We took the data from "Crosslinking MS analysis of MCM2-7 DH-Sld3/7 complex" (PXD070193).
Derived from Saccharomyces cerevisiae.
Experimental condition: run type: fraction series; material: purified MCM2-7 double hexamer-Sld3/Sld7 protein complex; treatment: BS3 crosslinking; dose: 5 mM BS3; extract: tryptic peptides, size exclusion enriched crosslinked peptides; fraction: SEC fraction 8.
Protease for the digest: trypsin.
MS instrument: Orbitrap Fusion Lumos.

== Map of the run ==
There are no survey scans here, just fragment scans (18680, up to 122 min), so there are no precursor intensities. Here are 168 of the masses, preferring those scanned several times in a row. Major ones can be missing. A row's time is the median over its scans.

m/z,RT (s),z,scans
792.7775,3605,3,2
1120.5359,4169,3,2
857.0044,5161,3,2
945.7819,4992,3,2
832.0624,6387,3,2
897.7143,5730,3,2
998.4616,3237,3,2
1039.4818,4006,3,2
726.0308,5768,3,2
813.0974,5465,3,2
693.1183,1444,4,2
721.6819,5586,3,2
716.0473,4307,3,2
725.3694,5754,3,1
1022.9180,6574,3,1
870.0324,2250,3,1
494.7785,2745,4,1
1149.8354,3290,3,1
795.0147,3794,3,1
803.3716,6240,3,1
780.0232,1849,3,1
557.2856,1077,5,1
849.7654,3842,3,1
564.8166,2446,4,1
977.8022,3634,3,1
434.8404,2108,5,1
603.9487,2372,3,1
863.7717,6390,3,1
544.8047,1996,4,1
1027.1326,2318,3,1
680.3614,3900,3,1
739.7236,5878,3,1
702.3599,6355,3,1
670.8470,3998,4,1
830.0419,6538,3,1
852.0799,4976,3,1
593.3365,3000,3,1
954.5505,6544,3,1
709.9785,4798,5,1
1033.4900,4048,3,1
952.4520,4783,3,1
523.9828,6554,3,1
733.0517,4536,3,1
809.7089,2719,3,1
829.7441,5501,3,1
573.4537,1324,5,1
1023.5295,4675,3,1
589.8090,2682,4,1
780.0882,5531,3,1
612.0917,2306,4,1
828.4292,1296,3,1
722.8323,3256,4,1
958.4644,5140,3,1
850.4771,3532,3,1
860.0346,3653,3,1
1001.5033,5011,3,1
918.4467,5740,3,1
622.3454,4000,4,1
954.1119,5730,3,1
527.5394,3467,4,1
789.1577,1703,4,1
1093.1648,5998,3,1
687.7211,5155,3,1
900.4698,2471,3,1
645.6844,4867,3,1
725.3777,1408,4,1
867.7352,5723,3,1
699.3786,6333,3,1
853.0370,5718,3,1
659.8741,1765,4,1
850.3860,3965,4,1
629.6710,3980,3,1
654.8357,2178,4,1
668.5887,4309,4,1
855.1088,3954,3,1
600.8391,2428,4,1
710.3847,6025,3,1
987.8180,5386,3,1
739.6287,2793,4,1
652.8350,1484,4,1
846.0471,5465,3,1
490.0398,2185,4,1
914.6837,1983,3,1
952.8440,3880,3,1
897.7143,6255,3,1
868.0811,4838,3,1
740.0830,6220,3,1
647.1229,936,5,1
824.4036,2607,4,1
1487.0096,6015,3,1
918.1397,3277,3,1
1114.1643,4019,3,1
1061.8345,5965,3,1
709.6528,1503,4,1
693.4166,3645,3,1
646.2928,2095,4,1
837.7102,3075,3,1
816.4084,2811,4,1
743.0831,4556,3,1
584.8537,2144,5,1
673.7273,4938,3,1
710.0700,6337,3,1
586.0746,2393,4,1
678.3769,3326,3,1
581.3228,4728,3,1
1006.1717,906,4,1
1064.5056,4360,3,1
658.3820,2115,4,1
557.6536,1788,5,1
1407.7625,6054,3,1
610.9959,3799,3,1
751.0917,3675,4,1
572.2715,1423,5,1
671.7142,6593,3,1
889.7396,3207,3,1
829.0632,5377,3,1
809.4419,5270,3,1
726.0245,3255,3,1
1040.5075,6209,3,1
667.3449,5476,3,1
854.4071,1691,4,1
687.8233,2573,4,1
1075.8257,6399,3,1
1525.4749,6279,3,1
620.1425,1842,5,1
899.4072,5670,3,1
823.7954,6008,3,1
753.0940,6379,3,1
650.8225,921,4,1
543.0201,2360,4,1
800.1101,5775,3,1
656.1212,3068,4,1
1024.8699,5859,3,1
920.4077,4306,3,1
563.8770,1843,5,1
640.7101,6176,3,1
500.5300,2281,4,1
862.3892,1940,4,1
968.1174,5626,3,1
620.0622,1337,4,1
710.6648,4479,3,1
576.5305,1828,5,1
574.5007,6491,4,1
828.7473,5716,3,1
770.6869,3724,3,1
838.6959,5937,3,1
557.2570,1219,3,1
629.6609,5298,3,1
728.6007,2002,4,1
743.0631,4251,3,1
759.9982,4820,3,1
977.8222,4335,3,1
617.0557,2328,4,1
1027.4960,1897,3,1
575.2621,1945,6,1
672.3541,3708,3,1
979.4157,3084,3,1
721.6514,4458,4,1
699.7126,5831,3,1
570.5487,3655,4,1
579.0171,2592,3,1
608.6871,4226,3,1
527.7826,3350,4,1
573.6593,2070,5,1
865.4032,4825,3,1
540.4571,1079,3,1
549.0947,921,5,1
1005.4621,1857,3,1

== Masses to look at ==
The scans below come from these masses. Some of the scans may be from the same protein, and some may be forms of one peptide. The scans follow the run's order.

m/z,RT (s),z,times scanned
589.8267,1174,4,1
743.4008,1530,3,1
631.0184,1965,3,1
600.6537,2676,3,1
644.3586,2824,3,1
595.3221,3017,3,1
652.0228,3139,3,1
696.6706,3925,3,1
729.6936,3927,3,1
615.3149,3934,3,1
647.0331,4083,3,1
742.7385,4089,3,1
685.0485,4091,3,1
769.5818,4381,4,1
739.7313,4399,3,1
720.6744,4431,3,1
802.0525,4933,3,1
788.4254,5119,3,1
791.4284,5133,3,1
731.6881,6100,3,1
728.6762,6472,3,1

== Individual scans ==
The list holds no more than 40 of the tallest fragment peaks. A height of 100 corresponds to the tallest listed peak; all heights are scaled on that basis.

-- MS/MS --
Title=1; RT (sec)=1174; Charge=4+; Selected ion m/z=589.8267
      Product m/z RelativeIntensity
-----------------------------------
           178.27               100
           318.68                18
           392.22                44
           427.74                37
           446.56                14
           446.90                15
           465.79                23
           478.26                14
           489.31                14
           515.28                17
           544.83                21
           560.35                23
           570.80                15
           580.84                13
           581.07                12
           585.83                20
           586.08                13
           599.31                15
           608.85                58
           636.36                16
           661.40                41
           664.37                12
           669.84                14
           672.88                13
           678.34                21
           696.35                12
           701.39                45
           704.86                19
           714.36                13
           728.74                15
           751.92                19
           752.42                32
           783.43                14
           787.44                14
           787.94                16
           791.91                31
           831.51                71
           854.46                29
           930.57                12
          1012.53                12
Ions assigned: y8+ 831.51 | y13++ 608.85 | y15++ 701.39 | b7++ 392.22 | y6+ 661.40 | b8++ 427.74 | y23+++ 752.42 | b17++ 791.91 | b8+ 854.46 | y5+ 560.35 | y9++ 465.79 | b14++ 678.34 | y11++ 544.83 | y16++ 751.92 | b15-H2O++ 704.86 | b6++ 318.68 | b6+ 636.36 | y17++ isotope 787.94 | b12++ 599.31 | y22+++ 728.74 | b11++ 570.80 | y17++ 787.44 | b7+ 783.43 | b9++ 478.26 | y4+ 489.31 | y14++ 672.88 | y14-NH3++ 664.37 | b10+ 1012.53 | y9+ 930.57
Best hit: TAHRAVFATGQGASAVGLTASVRK, 0.99

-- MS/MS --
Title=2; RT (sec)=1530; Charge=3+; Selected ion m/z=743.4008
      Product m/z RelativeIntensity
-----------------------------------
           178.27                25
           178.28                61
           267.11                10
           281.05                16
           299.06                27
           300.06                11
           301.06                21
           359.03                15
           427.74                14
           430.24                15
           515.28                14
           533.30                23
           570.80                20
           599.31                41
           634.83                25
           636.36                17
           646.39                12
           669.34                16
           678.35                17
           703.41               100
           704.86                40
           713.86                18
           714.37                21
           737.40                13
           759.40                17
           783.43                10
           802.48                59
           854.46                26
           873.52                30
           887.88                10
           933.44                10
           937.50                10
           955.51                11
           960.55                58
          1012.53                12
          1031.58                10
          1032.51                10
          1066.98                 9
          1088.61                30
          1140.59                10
Against scan 1, the neutral mass is about 128.10 Da lighter. Shared peaks include that scan's b6+, b7+, b8+, b8++, b10+, b11++, b12++ and b14++. Moved by the same mass: scan 1's y6+ to 533.30 (y5+ here), y8+ to 703.41 (y7+ here), y9+ to 802.48 (y8+ here).
Ions assigned: y7+ 703.41 | y8+ 802.48 | y10+ 960.55 | b12++ 599.31 | b15-H2O++ 704.86 | y12+ 1088.61 | y9+ 873.52 | b8+ 854.46 | b13++ 634.83 | y5+ 533.30 | b15++ isotope 714.37 | b11++ 570.80 | b15++ 713.86 | b14++ 678.35 | b6+ 636.36 | b14-H2O++ 669.34 | b8++ 427.74 | p-H2O+++ 737.40 | y6+ 646.39 | b10+ 1012.53 | b9+ 955.51 | b9-H2O+ 937.50 | b7+ 783.43 | b11+ 1140.59 | y11+ 1031.58
Best hit: TAHRAVFATGQGASAVGLTASVR, 0.99

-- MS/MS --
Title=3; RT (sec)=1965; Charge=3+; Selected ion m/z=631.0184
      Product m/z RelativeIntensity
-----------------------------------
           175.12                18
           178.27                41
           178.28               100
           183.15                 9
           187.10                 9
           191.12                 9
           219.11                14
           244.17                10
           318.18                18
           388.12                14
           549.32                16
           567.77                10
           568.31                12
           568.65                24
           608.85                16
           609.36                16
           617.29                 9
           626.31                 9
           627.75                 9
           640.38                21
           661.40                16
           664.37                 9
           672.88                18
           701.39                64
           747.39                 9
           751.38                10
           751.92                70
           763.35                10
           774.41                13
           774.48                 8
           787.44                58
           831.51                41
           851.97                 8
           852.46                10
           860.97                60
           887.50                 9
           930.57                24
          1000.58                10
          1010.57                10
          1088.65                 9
Relative to scan 1, the neutral mass is about 465.24 Da lighter. Shared peaks include that scan's y6+, y8+, y9+, y13++, y14++, y15++, y16++ and y17++. Moved by the same mass: scan 1's b7+ to 318.18 (b3+ here).
Ions assigned: y16++ 751.92 | y15++ 701.39 | y18++ 860.97 | y17++ 787.44 | y8+ 831.51 | y9+ 930.57 | b3+ 318.18 | y14++ 672.88 | y13++ isotope 609.36 | y13++ 608.85 | y6+ 661.40 | int. FA 219.11 | y18-NH3++ 852.46 | y11+ 1088.65 | int. FA-CO 191.12 | y14-NH3++ 664.37 | y7+ 774.48 | y18-H2O++ 851.97
Best hit: AVFATGQGASAVGLTASVRK, 0.99

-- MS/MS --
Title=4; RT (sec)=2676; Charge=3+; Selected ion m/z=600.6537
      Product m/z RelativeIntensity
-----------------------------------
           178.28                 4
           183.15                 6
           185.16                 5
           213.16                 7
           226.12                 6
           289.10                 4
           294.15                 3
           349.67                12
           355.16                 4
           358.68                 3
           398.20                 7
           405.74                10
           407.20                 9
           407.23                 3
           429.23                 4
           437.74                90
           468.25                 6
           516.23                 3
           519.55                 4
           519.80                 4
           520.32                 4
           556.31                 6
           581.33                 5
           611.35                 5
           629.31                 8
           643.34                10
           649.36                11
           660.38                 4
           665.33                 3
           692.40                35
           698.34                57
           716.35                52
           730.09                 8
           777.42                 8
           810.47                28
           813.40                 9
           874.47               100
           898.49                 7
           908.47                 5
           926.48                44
Ions assigned: y7+ 874.47 | y7++ 437.74 | b6-H2O+ 698.34 | b6+ 716.35 | b8+ 926.48 | y7-CH4SO+ 810.47 | b6-H2O++ 349.67 | y5+ 649.36 | y7-CH4SO++ 405.74 | b7+ 813.40 | b7++ 407.20 | y6+ 777.42 | b5+ 629.31 | a8+ 898.49 | b7-H2O++ 398.20 | int. PQ 226.12 | int. IPQE 468.25 | b8-H2O+ 908.47 | int. PQELL 581.33 | int. PQE 355.16 | y7-NH3++ 429.23 | y4+ 520.32 | b4+ 516.23 | y2+ 294.15 | y3+ 407.23 | b6++ 358.68
Best hit: KEEEISPIPQELLM[+15.9949]K, 0.99

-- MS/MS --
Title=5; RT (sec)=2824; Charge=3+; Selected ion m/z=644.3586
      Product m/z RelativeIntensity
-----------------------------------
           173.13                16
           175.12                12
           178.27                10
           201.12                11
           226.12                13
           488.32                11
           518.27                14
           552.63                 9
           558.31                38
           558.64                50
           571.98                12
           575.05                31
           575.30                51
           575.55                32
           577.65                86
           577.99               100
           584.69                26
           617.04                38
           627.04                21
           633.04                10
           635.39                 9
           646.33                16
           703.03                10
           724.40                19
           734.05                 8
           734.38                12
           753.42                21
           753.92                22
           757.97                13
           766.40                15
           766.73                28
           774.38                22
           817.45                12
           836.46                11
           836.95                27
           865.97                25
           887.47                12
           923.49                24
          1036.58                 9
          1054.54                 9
Ions assigned: no assignments
Best hit: not identified

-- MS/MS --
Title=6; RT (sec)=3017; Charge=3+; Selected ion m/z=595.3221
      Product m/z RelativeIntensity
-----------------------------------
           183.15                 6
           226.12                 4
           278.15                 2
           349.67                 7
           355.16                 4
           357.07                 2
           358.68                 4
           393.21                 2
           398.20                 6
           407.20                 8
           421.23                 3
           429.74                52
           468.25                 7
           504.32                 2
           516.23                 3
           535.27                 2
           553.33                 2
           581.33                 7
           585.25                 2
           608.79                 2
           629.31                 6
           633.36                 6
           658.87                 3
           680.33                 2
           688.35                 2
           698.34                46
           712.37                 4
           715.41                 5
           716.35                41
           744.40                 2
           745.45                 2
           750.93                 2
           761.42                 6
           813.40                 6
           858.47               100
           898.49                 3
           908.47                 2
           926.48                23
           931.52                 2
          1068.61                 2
Relative to scan 4, this peptide measures about 15.99 Da lighter. Recurring here: scan 4's b4+, b5+, b6+, b6++, b7+, b7++ and b8+. Shifted by that mass: scan 4's y2+ to 278.15, y4+ to 504.32, y5+ to 633.36, y6+ to 761.42, y7+ to 858.47.
Ions assigned: y7+ 858.47 | y7++ 429.74 | b6-H2O+ 698.34 | b6+ 716.35 | b8+ 926.48 | b7++ 407.20 | int. PQELL 581.33 | b6-H2O++ 349.67 | int. IPQE 468.25 | b5+ 629.31 | y6+ 761.42 | b7+ 813.40 | y5+ 633.36 | b7-H2O++ 398.20 | int. PQELLM 712.37 | int. PQE 355.16 | int. PQ 226.12 | b6++ 358.68 | a8+ 898.49 | b4+ 516.23 | y7-NH3++ 421.23 | b8-H2O+ 908.47 | y9+ 1068.61 | y4+ 504.32 | a6+ 688.35 | y2+ 278.15 | y6-NH3+ 744.40
Best hit: KEEEISPIPQELLMK, 0.99

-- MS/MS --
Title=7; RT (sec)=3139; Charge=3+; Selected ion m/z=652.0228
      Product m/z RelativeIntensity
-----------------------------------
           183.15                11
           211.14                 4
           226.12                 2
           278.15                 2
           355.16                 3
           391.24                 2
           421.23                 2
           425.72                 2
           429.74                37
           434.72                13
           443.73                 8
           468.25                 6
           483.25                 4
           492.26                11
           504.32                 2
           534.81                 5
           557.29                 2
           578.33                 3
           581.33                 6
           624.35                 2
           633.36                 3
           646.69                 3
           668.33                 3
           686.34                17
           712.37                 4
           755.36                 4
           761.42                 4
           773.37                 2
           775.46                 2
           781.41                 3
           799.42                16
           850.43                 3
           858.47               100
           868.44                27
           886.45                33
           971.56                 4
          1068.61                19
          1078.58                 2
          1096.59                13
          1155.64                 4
Relative to scan 6, this peptide measures about 170.10 Da heavier. Shared peaks include that scan's y2+, y4+, y5+, y6+, y7+, y7++ and y9+. Moved by the same mass, divided by the ion's charge: that scan's b4+ to 686.34 (b5+ here), b5+ to 799.42 (b6+ here), b6+ to 886.45 (b7+ here), b6++ to 443.73 (b7++ here), b7++ to 492.26 (b8++ here).
Ions assigned: y7+ 858.47 | y7++ 429.74 | b7+ 886.45 | b7-H2O+ 868.44 | y9+ 1068.61 | b5+ 686.34 | b6+ 799.42 | b9+ 1096.59 | b7-H2O++ 434.72 | b8++ 492.26 | int. PI-CO 183.15 | b7++ 443.73 | int. IPQE 468.25 | int. PQELL 581.33 | y9++ 534.81 | int. PQELLM 712.37 | int. PI 211.14 | y6+ 761.42 | b8-H2O++ 483.25 | y10+ 1155.64 | y8+ 971.56 | y5+ 633.36 | int. PQE 355.16 | y10++ 578.33 | b6-H2O+ 781.41 | b5-H2O+ 668.33 | y4+ 504.32 | int. PQ 226.12 | b4+ 557.29 | y7-NH3++ 421.23 | b9-H2O+ 1078.58 | y2+ 278.15 | y3+ 391.24
Best hit: KK[+42.0106]EEEISPIPQELLMK, 0.75; alternatively K[+42.0106]KEEEISPIPQELLMK, 0.10

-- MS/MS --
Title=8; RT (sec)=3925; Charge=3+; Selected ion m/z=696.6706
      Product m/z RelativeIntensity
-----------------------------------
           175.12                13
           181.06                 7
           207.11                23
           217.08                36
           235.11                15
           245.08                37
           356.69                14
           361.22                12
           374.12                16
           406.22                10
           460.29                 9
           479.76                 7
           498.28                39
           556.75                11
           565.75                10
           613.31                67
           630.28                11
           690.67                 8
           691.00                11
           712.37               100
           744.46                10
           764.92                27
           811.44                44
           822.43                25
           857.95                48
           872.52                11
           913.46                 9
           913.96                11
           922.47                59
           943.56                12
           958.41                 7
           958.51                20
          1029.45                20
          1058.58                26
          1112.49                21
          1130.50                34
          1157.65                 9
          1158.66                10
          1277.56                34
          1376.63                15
Ions assigned: y6+ 712.37 | y5+ 613.31 | y16++ 922.47 | y15++ 857.95 | y7+ 811.44 | y4+ 498.28 | b2+ 245.08 | a2+ 217.08 | b11+ 1277.56 | b10+ 1130.50 | y13++ 764.92 | y14++ 822.43 | b10-H2O+ 1112.49 | y8+ 958.51 | b9+ 1029.45 | b3+ 374.12 | b12+ 1376.63 | y6++ 356.69 | y1+ 175.12 | b11-H2O++ 630.28 | y16-H2O++ isotope 913.96 | p-NH3+++ 691.00 | b10-H2O++ 556.75 | y7++ 406.22 | b10++ 565.75 | y16-H2O++ 913.46 | p-H2O+++ 690.67 | y8++ 479.76 | b8+ 958.41
Best hit: DEEADERLATFVVDSHVR, 0.99

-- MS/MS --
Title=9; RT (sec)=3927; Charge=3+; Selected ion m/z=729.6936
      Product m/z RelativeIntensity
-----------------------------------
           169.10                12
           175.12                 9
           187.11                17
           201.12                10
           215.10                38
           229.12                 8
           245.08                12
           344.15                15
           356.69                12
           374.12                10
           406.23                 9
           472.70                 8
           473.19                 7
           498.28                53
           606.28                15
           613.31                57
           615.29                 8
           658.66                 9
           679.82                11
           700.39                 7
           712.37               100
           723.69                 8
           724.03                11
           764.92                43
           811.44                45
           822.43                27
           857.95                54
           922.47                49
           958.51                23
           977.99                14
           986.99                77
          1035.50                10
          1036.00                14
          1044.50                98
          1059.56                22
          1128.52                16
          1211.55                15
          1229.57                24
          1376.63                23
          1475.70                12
Against scan 8, this peptide measures about 99.07 Da heavier. The peaks in common include scan 8's y6++, y7+, y7++, y8+, y13++, y14++, y15++ and y16++. Moved by the same mass, divided by the ion's charge: scan 8's b2+ to 344.15 (b3+ here), b3+ to 473.19 (b4+ here), b9+ to 1128.52 (b10+ here), b10+ to 1229.57 (b11+ here), b10++ to 615.29 (b11++ here).
Ions assigned: y6+ 712.37 | y18++ 1044.50 | y17++ 986.99 | y5+ 613.31 | y15++ 857.95 | y4+ 498.28 | y16++ 922.47 | y7+ 811.44 | y13++ 764.92 | b2+ 215.10 | y14++ 822.43 | b11+ 1229.57 | b12+ 1376.63 | y8+ 958.51 | y9+ 1059.56 | a2+ 187.11 | b10+ 1128.52 | b11-H2O+ 1211.55 | b11-H2O++ 606.28 | b3+ 344.15 | y18-NH3++ 1036.00 | y17-H2O++ 977.99 | y6++ 356.69 | b13+ 1475.70 | int. DE 245.08 | p-NH3+++ 724.03 | b12-H2O++ 679.82 | y18-H2O++ 1035.50 | int. DEE 374.12 | y7++ 406.23 | y1+ 175.12 | b11++ 615.29 | b8++ 472.70 | p-H2O+++ 723.69 | b4+ 473.19 | y12++ 700.39
Best hit: VDEEADERLATFVVDSHVR, 0.99

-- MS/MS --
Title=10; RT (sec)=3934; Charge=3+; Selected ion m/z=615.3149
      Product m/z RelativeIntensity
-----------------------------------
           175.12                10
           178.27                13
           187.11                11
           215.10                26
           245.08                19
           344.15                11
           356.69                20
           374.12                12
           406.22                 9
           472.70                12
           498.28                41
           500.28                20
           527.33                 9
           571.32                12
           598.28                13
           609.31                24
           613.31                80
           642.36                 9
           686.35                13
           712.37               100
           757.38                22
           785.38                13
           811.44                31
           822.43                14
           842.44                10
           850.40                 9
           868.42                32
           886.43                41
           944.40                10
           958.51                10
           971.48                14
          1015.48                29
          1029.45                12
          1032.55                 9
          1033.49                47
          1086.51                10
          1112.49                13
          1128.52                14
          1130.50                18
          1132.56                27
Compared with scan 8, the neutral mass is about 244.07 Da lighter. The peaks in common include scan 8's y4+, y5+, y6+, y6++, y7+, y7++, y8+ and y14++. Moved by the same mass: scan 8's b9+ to 785.38 (b7+ here), b10+ to 886.43 (b8+ here), b11+ to 1033.49 (b9+ here), b12+ to 1132.56 (b10+ here).
Ions assigned: y6+ 712.37 | y5+ 613.31 | b9+ 1033.49 | y4+ 498.28 | b8+ 886.43 | b8-H2O+ 868.42 | y7+ 811.44 | b9-H2O+ 1015.48 | b10+ 1132.56 | int. VD 215.10 | p-H2O+++ 609.31 | a7+ 757.38 | y6++ 356.69 | int. DE 245.08 | y14++ 822.43 | b7+ 785.38 | int. VD-CO 187.11 | y1+ 175.12 | y8+ 958.51 | y7++ 406.22
Best hit: EADERLATFVVDSHVR, 0.99

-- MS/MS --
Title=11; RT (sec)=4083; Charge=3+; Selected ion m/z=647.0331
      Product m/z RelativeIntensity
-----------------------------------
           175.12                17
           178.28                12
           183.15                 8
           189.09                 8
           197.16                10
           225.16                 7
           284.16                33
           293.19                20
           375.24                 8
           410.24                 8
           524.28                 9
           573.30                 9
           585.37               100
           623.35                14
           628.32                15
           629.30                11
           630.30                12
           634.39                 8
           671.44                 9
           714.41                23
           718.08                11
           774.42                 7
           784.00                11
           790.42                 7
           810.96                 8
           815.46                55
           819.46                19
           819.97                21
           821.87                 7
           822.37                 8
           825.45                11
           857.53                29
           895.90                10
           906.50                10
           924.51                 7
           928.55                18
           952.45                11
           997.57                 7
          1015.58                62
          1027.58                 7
Ions assigned: y5+ 585.37 | y9+ 1015.58 | y7+ 815.46 | b3-H2O+ 284.16 | y6+ 714.41 | y15++ isotope 819.97 | y5++ 293.19 | y15++ 819.46 | y8+ 928.55 | y1+ 175.12 | int. PLAQNV 623.35 | b8+ 825.45 | b9-H2O+ 906.50 | int. PLAQN 524.28 | y3+ 375.24 | int. PLAQ 410.24 | y15-NH3++ 810.96 | b2+ 189.09 | b9+ 924.51 | y9-H2O+ 997.57
Best hit: STLPLAQNVSLTEPILSR, 0.99

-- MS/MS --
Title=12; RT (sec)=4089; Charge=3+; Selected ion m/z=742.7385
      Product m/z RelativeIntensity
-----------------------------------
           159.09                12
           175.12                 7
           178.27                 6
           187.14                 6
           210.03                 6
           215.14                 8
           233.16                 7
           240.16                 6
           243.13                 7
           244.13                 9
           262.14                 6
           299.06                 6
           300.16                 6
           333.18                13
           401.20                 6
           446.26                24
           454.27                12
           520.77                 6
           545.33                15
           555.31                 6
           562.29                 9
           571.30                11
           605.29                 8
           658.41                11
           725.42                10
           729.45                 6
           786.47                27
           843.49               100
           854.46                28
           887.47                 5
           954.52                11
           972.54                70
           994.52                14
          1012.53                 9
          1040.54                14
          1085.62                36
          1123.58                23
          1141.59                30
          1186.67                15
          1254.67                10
Ions assigned: y9+ 843.49 | y10+ 972.54 | y11+ 1085.62 | b9+ 1141.59 | b7+ 854.46 | y8+ 786.47 | y4+ 446.26 | b9-H2O+ 1123.58 | y5+ 545.33 | y12+ 1186.67 | b8+ 1040.54 | y3+ 333.18 | b4+ 454.27 | immonium W 159.09 | y6+ 658.41 | y10-H2O+ 954.52 | b9++ 571.30 | b6+ 725.42 | b10+ 1254.67 | b9-H2O++ 562.29 | b2+ 244.13 | int. IT 215.14 | int. LE 243.13 | int. K[+42.0106]E 300.16 | y2+ 262.14 | b8++ 520.77 | int. IT-CO 187.14 | int. TK[+42.0106]E 401.20 | y7+ 729.45 | b5+ 555.31
Best hit: KDPITK[+42.0106]EWTLEGGALVLADK, 0.90

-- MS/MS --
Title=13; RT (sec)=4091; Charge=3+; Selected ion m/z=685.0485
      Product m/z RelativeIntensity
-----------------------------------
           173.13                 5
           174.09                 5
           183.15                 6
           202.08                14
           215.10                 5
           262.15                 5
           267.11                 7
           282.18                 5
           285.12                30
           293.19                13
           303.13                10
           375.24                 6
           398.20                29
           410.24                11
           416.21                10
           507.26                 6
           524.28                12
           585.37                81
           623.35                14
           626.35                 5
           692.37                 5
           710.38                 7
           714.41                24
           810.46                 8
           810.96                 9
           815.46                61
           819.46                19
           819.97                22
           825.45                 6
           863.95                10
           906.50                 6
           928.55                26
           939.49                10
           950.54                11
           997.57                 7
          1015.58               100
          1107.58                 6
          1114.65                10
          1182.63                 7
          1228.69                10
Relative to scan 11, this peptide measures about 114.05 Da heavier. Recurring here: that scan's y3+, y5+, y5++, y6+, y7+, y8+, y9+ and y15++. Shifted by that mass: scan 11's b2+ to 303.13 (b3+ here), b8+ to 939.49 (b9+ here).
Ions assigned: y9+ 1015.58 | y5+ 585.37 | y7+ 815.46 | b3-H2O+ 285.12 | b4-H2O+ 398.20 | y8+ 928.55 | y6+ 714.41 | y15++ isotope 819.97 | y15++ 819.46 | int. PLAQNV 623.35 | b2+ 202.08 | y5++ 293.19 | int. PLAQN 524.28 | int. PLAQ 410.24 | y10+ 1114.65 | b9+ 939.49 | b3+ 303.13 | b4+ 416.21 | y11+ 1228.69 | y15-NH3++ 810.96 | y15-H2O++ 810.46 | y9-H2O+ 997.57 | y3+ 375.24 | b8+ 825.45 | b11-H2O+ 1107.58 | int. PLA 282.18 | a2+ 174.09 | y2+ 262.15 | b6+ 626.35
Best hit: NSTLPLAQNVSLTEPILSR, 0.99

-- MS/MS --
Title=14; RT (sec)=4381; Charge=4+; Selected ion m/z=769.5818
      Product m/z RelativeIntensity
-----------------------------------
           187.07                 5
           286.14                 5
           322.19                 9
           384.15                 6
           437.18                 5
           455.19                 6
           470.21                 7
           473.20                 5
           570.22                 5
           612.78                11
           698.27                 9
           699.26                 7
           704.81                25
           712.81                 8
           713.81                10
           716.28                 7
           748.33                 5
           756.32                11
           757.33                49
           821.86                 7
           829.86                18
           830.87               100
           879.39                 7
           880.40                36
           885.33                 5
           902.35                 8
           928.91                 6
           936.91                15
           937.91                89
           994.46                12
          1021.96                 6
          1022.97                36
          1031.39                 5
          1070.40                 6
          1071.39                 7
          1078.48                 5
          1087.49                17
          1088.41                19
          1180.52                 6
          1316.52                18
Ions assigned: no assignments
Best hit: no reliable match

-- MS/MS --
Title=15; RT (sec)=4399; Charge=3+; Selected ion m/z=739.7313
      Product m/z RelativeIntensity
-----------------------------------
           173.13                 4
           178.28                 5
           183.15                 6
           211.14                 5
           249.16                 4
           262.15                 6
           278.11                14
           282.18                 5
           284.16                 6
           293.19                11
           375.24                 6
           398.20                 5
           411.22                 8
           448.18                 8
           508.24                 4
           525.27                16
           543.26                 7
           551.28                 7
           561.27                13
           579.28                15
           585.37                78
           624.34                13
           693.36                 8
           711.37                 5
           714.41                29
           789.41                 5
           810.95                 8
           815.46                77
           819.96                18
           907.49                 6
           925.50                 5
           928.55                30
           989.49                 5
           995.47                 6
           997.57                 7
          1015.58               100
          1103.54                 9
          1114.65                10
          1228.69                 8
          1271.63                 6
Relative to scan 13, this peptide measures about 164.05 Da heavier. Shared peaks include that scan's y5+, y5++, y6+, y7+, y8+, y9+, y10+ and y11+. Shifted by that mass: scan 13's b8+ to 989.49 (b9+ here), b9+ to 1103.54 (b10+ here).
Ions assigned: y9+ 1015.58 | y5+ 585.37 | y7+ 815.46 | y8+ 928.55 | y6+ 714.41 | y15++ 819.96 | int. PLAQ[+0.9840]N 525.27 | b5+ 579.28 | b2+ 278.11 | int. PLAQ[+0.9840]NV 624.34 | b5-H2O+ 561.27 | y5++ 293.19 | y10+ 1114.65 | b10+ 1103.54 | y11+ 1228.69 | int. PLAQ[+0.9840] 411.22 | y15-H2O++ 810.95 | b4-H2O+ 448.18 | y9-H2O+ 997.57 | a5+ 551.28 | y3+ 375.24 | b12-H2O+ 1271.63 | int. LP-CO 183.15 | y2+ 262.15 | b9+ 989.49 | int. PLA 282.18 | b7+ 789.41 | int. LP 211.14
Best hit: YNSTLPLAQ[+0.9840]NVSLTEPILSR, 0.95

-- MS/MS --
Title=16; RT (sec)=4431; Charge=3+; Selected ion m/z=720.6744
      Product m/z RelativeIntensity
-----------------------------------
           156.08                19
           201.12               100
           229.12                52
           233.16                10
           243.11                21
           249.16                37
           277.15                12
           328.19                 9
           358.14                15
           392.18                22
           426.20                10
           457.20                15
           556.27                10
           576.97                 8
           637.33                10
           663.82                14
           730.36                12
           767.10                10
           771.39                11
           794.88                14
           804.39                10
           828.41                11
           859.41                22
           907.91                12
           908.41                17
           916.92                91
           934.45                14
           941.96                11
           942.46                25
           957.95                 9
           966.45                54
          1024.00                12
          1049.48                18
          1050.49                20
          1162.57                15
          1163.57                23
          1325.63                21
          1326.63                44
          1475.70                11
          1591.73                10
Ions assigned: a2+ 201.12 | y16++ 916.92 | y17++ 966.45 | b2+ 229.12 | y15++ 859.41 | y2+ 243.11 | y1+ 156.08 | y16-H2O++ isotope 908.41 | y4+ 457.20 | y3+ 358.14 | y14++ 794.88 | y16-H2O++ 907.91 | y13++ 730.36 | y5+ 556.27 | y11++ 637.33 | y7+ 804.39 | b3+ 328.19
Best hit: DLVDEEADERLATFVVDSH, 0.99

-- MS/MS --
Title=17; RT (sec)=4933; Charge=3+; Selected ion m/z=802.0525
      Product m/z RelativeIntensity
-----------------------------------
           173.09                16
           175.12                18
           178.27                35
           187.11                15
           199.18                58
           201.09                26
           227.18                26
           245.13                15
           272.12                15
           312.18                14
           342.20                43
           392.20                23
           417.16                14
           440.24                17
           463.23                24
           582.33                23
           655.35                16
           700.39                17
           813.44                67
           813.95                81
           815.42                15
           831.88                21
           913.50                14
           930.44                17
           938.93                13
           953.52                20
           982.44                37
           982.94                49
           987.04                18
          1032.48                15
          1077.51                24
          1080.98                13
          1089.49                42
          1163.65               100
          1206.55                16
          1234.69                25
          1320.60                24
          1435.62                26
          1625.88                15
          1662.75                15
Ions assigned: a2+ 199.18 | y16++ isotope 982.94 | b3+ 342.20 | y18++ 1089.49 | y16++ 982.44 | b2+ 227.18 | y11+ 1435.62 | y10+ 1320.60 | y8+ 1077.51 | y13++ 831.88 | y1+ 175.12 | y3+ 440.24 | y5+ 700.39 | y7+ 930.44 | y9+ 1206.55 | y13+ 1662.75 | y6+ 815.42 | int. VS 187.11 | int. DVSD 417.16 | y2+ 312.18 | y18-NH3++ 1080.98 | y15++ 938.93
Best hit: ILDVSDVNLDNEFDDFLQHR, 0.99

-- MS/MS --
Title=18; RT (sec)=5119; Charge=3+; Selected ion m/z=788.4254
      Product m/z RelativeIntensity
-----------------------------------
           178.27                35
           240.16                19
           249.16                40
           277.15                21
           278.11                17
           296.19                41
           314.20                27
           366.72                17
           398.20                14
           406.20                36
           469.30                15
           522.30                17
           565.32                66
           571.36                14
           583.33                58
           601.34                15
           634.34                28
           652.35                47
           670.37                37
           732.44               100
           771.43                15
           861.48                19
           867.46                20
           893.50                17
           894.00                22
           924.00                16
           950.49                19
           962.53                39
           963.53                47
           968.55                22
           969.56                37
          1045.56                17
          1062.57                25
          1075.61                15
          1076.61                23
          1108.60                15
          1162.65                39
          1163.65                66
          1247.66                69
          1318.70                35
Ions assigned: y6+ 732.44 | y8+ isotope 963.53 | y8+ 962.53 | y10+ 1162.65 | y7+ 861.48 | y6++ 366.72 | y4+ 522.30 | b2+ 278.11 | y9+ 1075.61
Best hit: YNSTLPLAQNVSLTEPILSRF, 0.90

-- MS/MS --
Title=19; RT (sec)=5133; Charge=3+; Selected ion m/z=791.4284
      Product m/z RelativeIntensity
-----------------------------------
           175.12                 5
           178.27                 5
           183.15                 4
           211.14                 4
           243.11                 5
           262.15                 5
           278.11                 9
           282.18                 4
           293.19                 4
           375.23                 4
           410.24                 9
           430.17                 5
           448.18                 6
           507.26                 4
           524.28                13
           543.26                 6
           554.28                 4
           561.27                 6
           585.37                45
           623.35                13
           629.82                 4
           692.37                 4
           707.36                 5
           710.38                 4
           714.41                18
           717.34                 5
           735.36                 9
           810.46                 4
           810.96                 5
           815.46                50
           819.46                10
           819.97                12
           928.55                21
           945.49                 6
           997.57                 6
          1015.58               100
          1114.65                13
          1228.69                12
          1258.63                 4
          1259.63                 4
Against scan 13, this peptide measures about 319.14 Da heavier. The peaks in common include that scan's y5++, y6+, y7+, y8+, y9+, y10+, y11+ and y15++.
Ions assigned: y9+ 1015.58 | y7+ 815.46 | y5+ 585.37 | y8+ 928.55 | y6+ 714.41 | int. PLAQNV 623.35 | y10+ 1114.65 | int. PLAQN 524.28 | y11+ 1228.69 | y15++ isotope 819.97 | y15++ 819.46 | int. YN 278.11 | int. PLAQ 410.24 | y9-H2O+ 997.57 | y15-NH3++ 810.96 | int. QN 243.11 | y2+ 262.15 | y1+ 175.12 | y3+ 375.23 | int. PLA 282.18 | y5++ 293.19 | int. LP-CO 183.15 | int. LP 211.14 | y15-H2O++ 810.46
Best hit: RYNSTLPLAQNVSLTEPILSR, 0.90

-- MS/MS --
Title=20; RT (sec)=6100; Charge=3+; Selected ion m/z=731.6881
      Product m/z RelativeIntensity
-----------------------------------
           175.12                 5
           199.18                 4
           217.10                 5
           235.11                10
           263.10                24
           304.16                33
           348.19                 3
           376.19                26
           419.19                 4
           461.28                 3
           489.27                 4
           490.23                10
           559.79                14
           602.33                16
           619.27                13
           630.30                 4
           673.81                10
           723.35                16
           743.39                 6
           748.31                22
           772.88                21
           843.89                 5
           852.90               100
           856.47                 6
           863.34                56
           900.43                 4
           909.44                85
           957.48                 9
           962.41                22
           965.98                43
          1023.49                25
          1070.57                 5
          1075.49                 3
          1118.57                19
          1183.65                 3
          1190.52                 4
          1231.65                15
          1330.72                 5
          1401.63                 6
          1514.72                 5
Ions assigned: y14++ 852.90 | y15++ 909.44 | y7+ 863.34 | y16++ 965.98 | y2+ 304.16 | b3+ 376.19 | y17++ 1023.49 | b2+ 263.10 | y8+ 962.41 | y6+ 748.31 | y13++ 772.88 | b9+ 1118.57 | y12++ 723.35 | b10+ 1231.65 | b9++ 559.79 | y5+ 619.27 | a2+ 235.11 | y11++ 673.81 | y4+ 490.23 | b11+ 1330.72 | y1+ 175.12 | b4+ 489.27 | y10+ 1190.52 | y15-H2O++ 900.43 | y3+ 419.19 | a3+ 348.19 | a4+ 461.28 | y9+ 1075.49
Best hit: FDILC[+57.0215]VVRDLVDEEADER, 0.99

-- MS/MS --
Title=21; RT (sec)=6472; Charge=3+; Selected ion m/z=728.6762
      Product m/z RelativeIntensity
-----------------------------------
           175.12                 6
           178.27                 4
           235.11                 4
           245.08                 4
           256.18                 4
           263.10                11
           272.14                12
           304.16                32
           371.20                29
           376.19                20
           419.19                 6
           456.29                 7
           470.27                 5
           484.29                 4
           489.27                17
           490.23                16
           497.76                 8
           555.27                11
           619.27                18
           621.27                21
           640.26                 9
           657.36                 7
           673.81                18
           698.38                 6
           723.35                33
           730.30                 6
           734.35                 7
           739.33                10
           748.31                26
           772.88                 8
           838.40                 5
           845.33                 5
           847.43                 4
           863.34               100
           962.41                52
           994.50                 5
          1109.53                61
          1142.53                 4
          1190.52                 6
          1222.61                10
Against scan 20, this peptide measures about 9.04 Da lighter. Shared peaks include scan 20's y5+, y6+, y7+, y8+, y10+, y11++, y12++ and y13++. Shifted by that mass, divided by the ion's charge: scan 20's b9+ to 1109.53, b9++ to 555.27, b10+ to 1222.61.
Ions assigned: y7+ 863.34 | b9+ 1109.53 | y8+ 962.41 | y12++ 723.35 | y2+ 304.16 | int. VRD 371.20 | y6+ 748.31 | b3+ 376.19 | y5+ 619.27 | y11++ 673.81 | b4+ 489.27 | y4+ 490.23 | int. RD 272.14 | b9++ 555.27 | b2+ 263.10 | b10+ 1222.61 | b6+ 739.33 | b5+ 640.26 | b8++ 497.76 | y13++ 772.88 | y10+ 1190.52 | y3+ 419.19 | y6-H2O+ 730.30 | y1+ 175.12 | y7-H2O+ 845.33 | b8+ 994.50 | b7+ 838.40 | int. VVRD 470.27 | int. DE 245.08 | int. VR 256.18 | int. VRDL 484.29 | a2+ 235.11
Best hit: FDILC[+47.9847]VVRDLVDEEADER, 0.90

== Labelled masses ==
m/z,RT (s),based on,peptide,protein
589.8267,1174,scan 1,TAHRAVFATGQGASAVGLTASVRK,MCM2
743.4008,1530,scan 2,TAHRAVFATGQGASAVGLTASVR,MCM2
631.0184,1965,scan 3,AVFATGQGASAVGLTASVRK,MCM2
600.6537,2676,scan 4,KEEEISPIPQELLM[+15.9949]K,MCM2
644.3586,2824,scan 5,unlabelled,-
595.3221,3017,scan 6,KEEEISPIPQELLMK,MCM2
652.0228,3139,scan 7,KK[+42.0106]EEEISPIPQELLMK (site uncertain),MCM2
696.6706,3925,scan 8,DEEADERLATFVVDSHVR,MCM2
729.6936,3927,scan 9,VDEEADERLATFVVDSHVR,MCM2
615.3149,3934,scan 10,EADERLATFVVDSHVR,MCM2
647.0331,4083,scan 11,STLPLAQNVSLTEPILSR,MCM2
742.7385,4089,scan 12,KDPITK[+42.0106]EWTLEGGALVLADK,MCM2
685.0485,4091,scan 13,NSTLPLAQNVSLTEPILSR,MCM2
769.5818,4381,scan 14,unlabelled,-
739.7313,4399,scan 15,YNSTLPLAQ[+0.9840]NVSLTEPILSR,MCM2
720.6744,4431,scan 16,DLVDEEADERLATFVVDSH,MCM2
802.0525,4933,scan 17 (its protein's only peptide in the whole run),ILDVSDVNLDNEFDDFLQHR,YGL117W (rests on one peptide)
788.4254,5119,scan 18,YNSTLPLAQNVSLTEPILSRF,MCM2
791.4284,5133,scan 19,RYNSTLPLAQNVSLTEPILSR,MCM2
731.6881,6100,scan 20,FDILC[+57.0215]VVRDLVDEEADER,MCM2
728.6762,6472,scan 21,FDILC[+47.9847]VVRDLVDEEADER,MCM2

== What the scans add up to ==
- Scans 1, 2, 3, 4, 6, 7, 8, 9, 10, 11, 12, 13, 15, 16, 18, 19, 20 and 21: 16 peptides of DNA replication licensing factor MCM2 (MCM2, P29469). These scans cover residues 559-601, 656-705 and 750-765 of its 868 residues.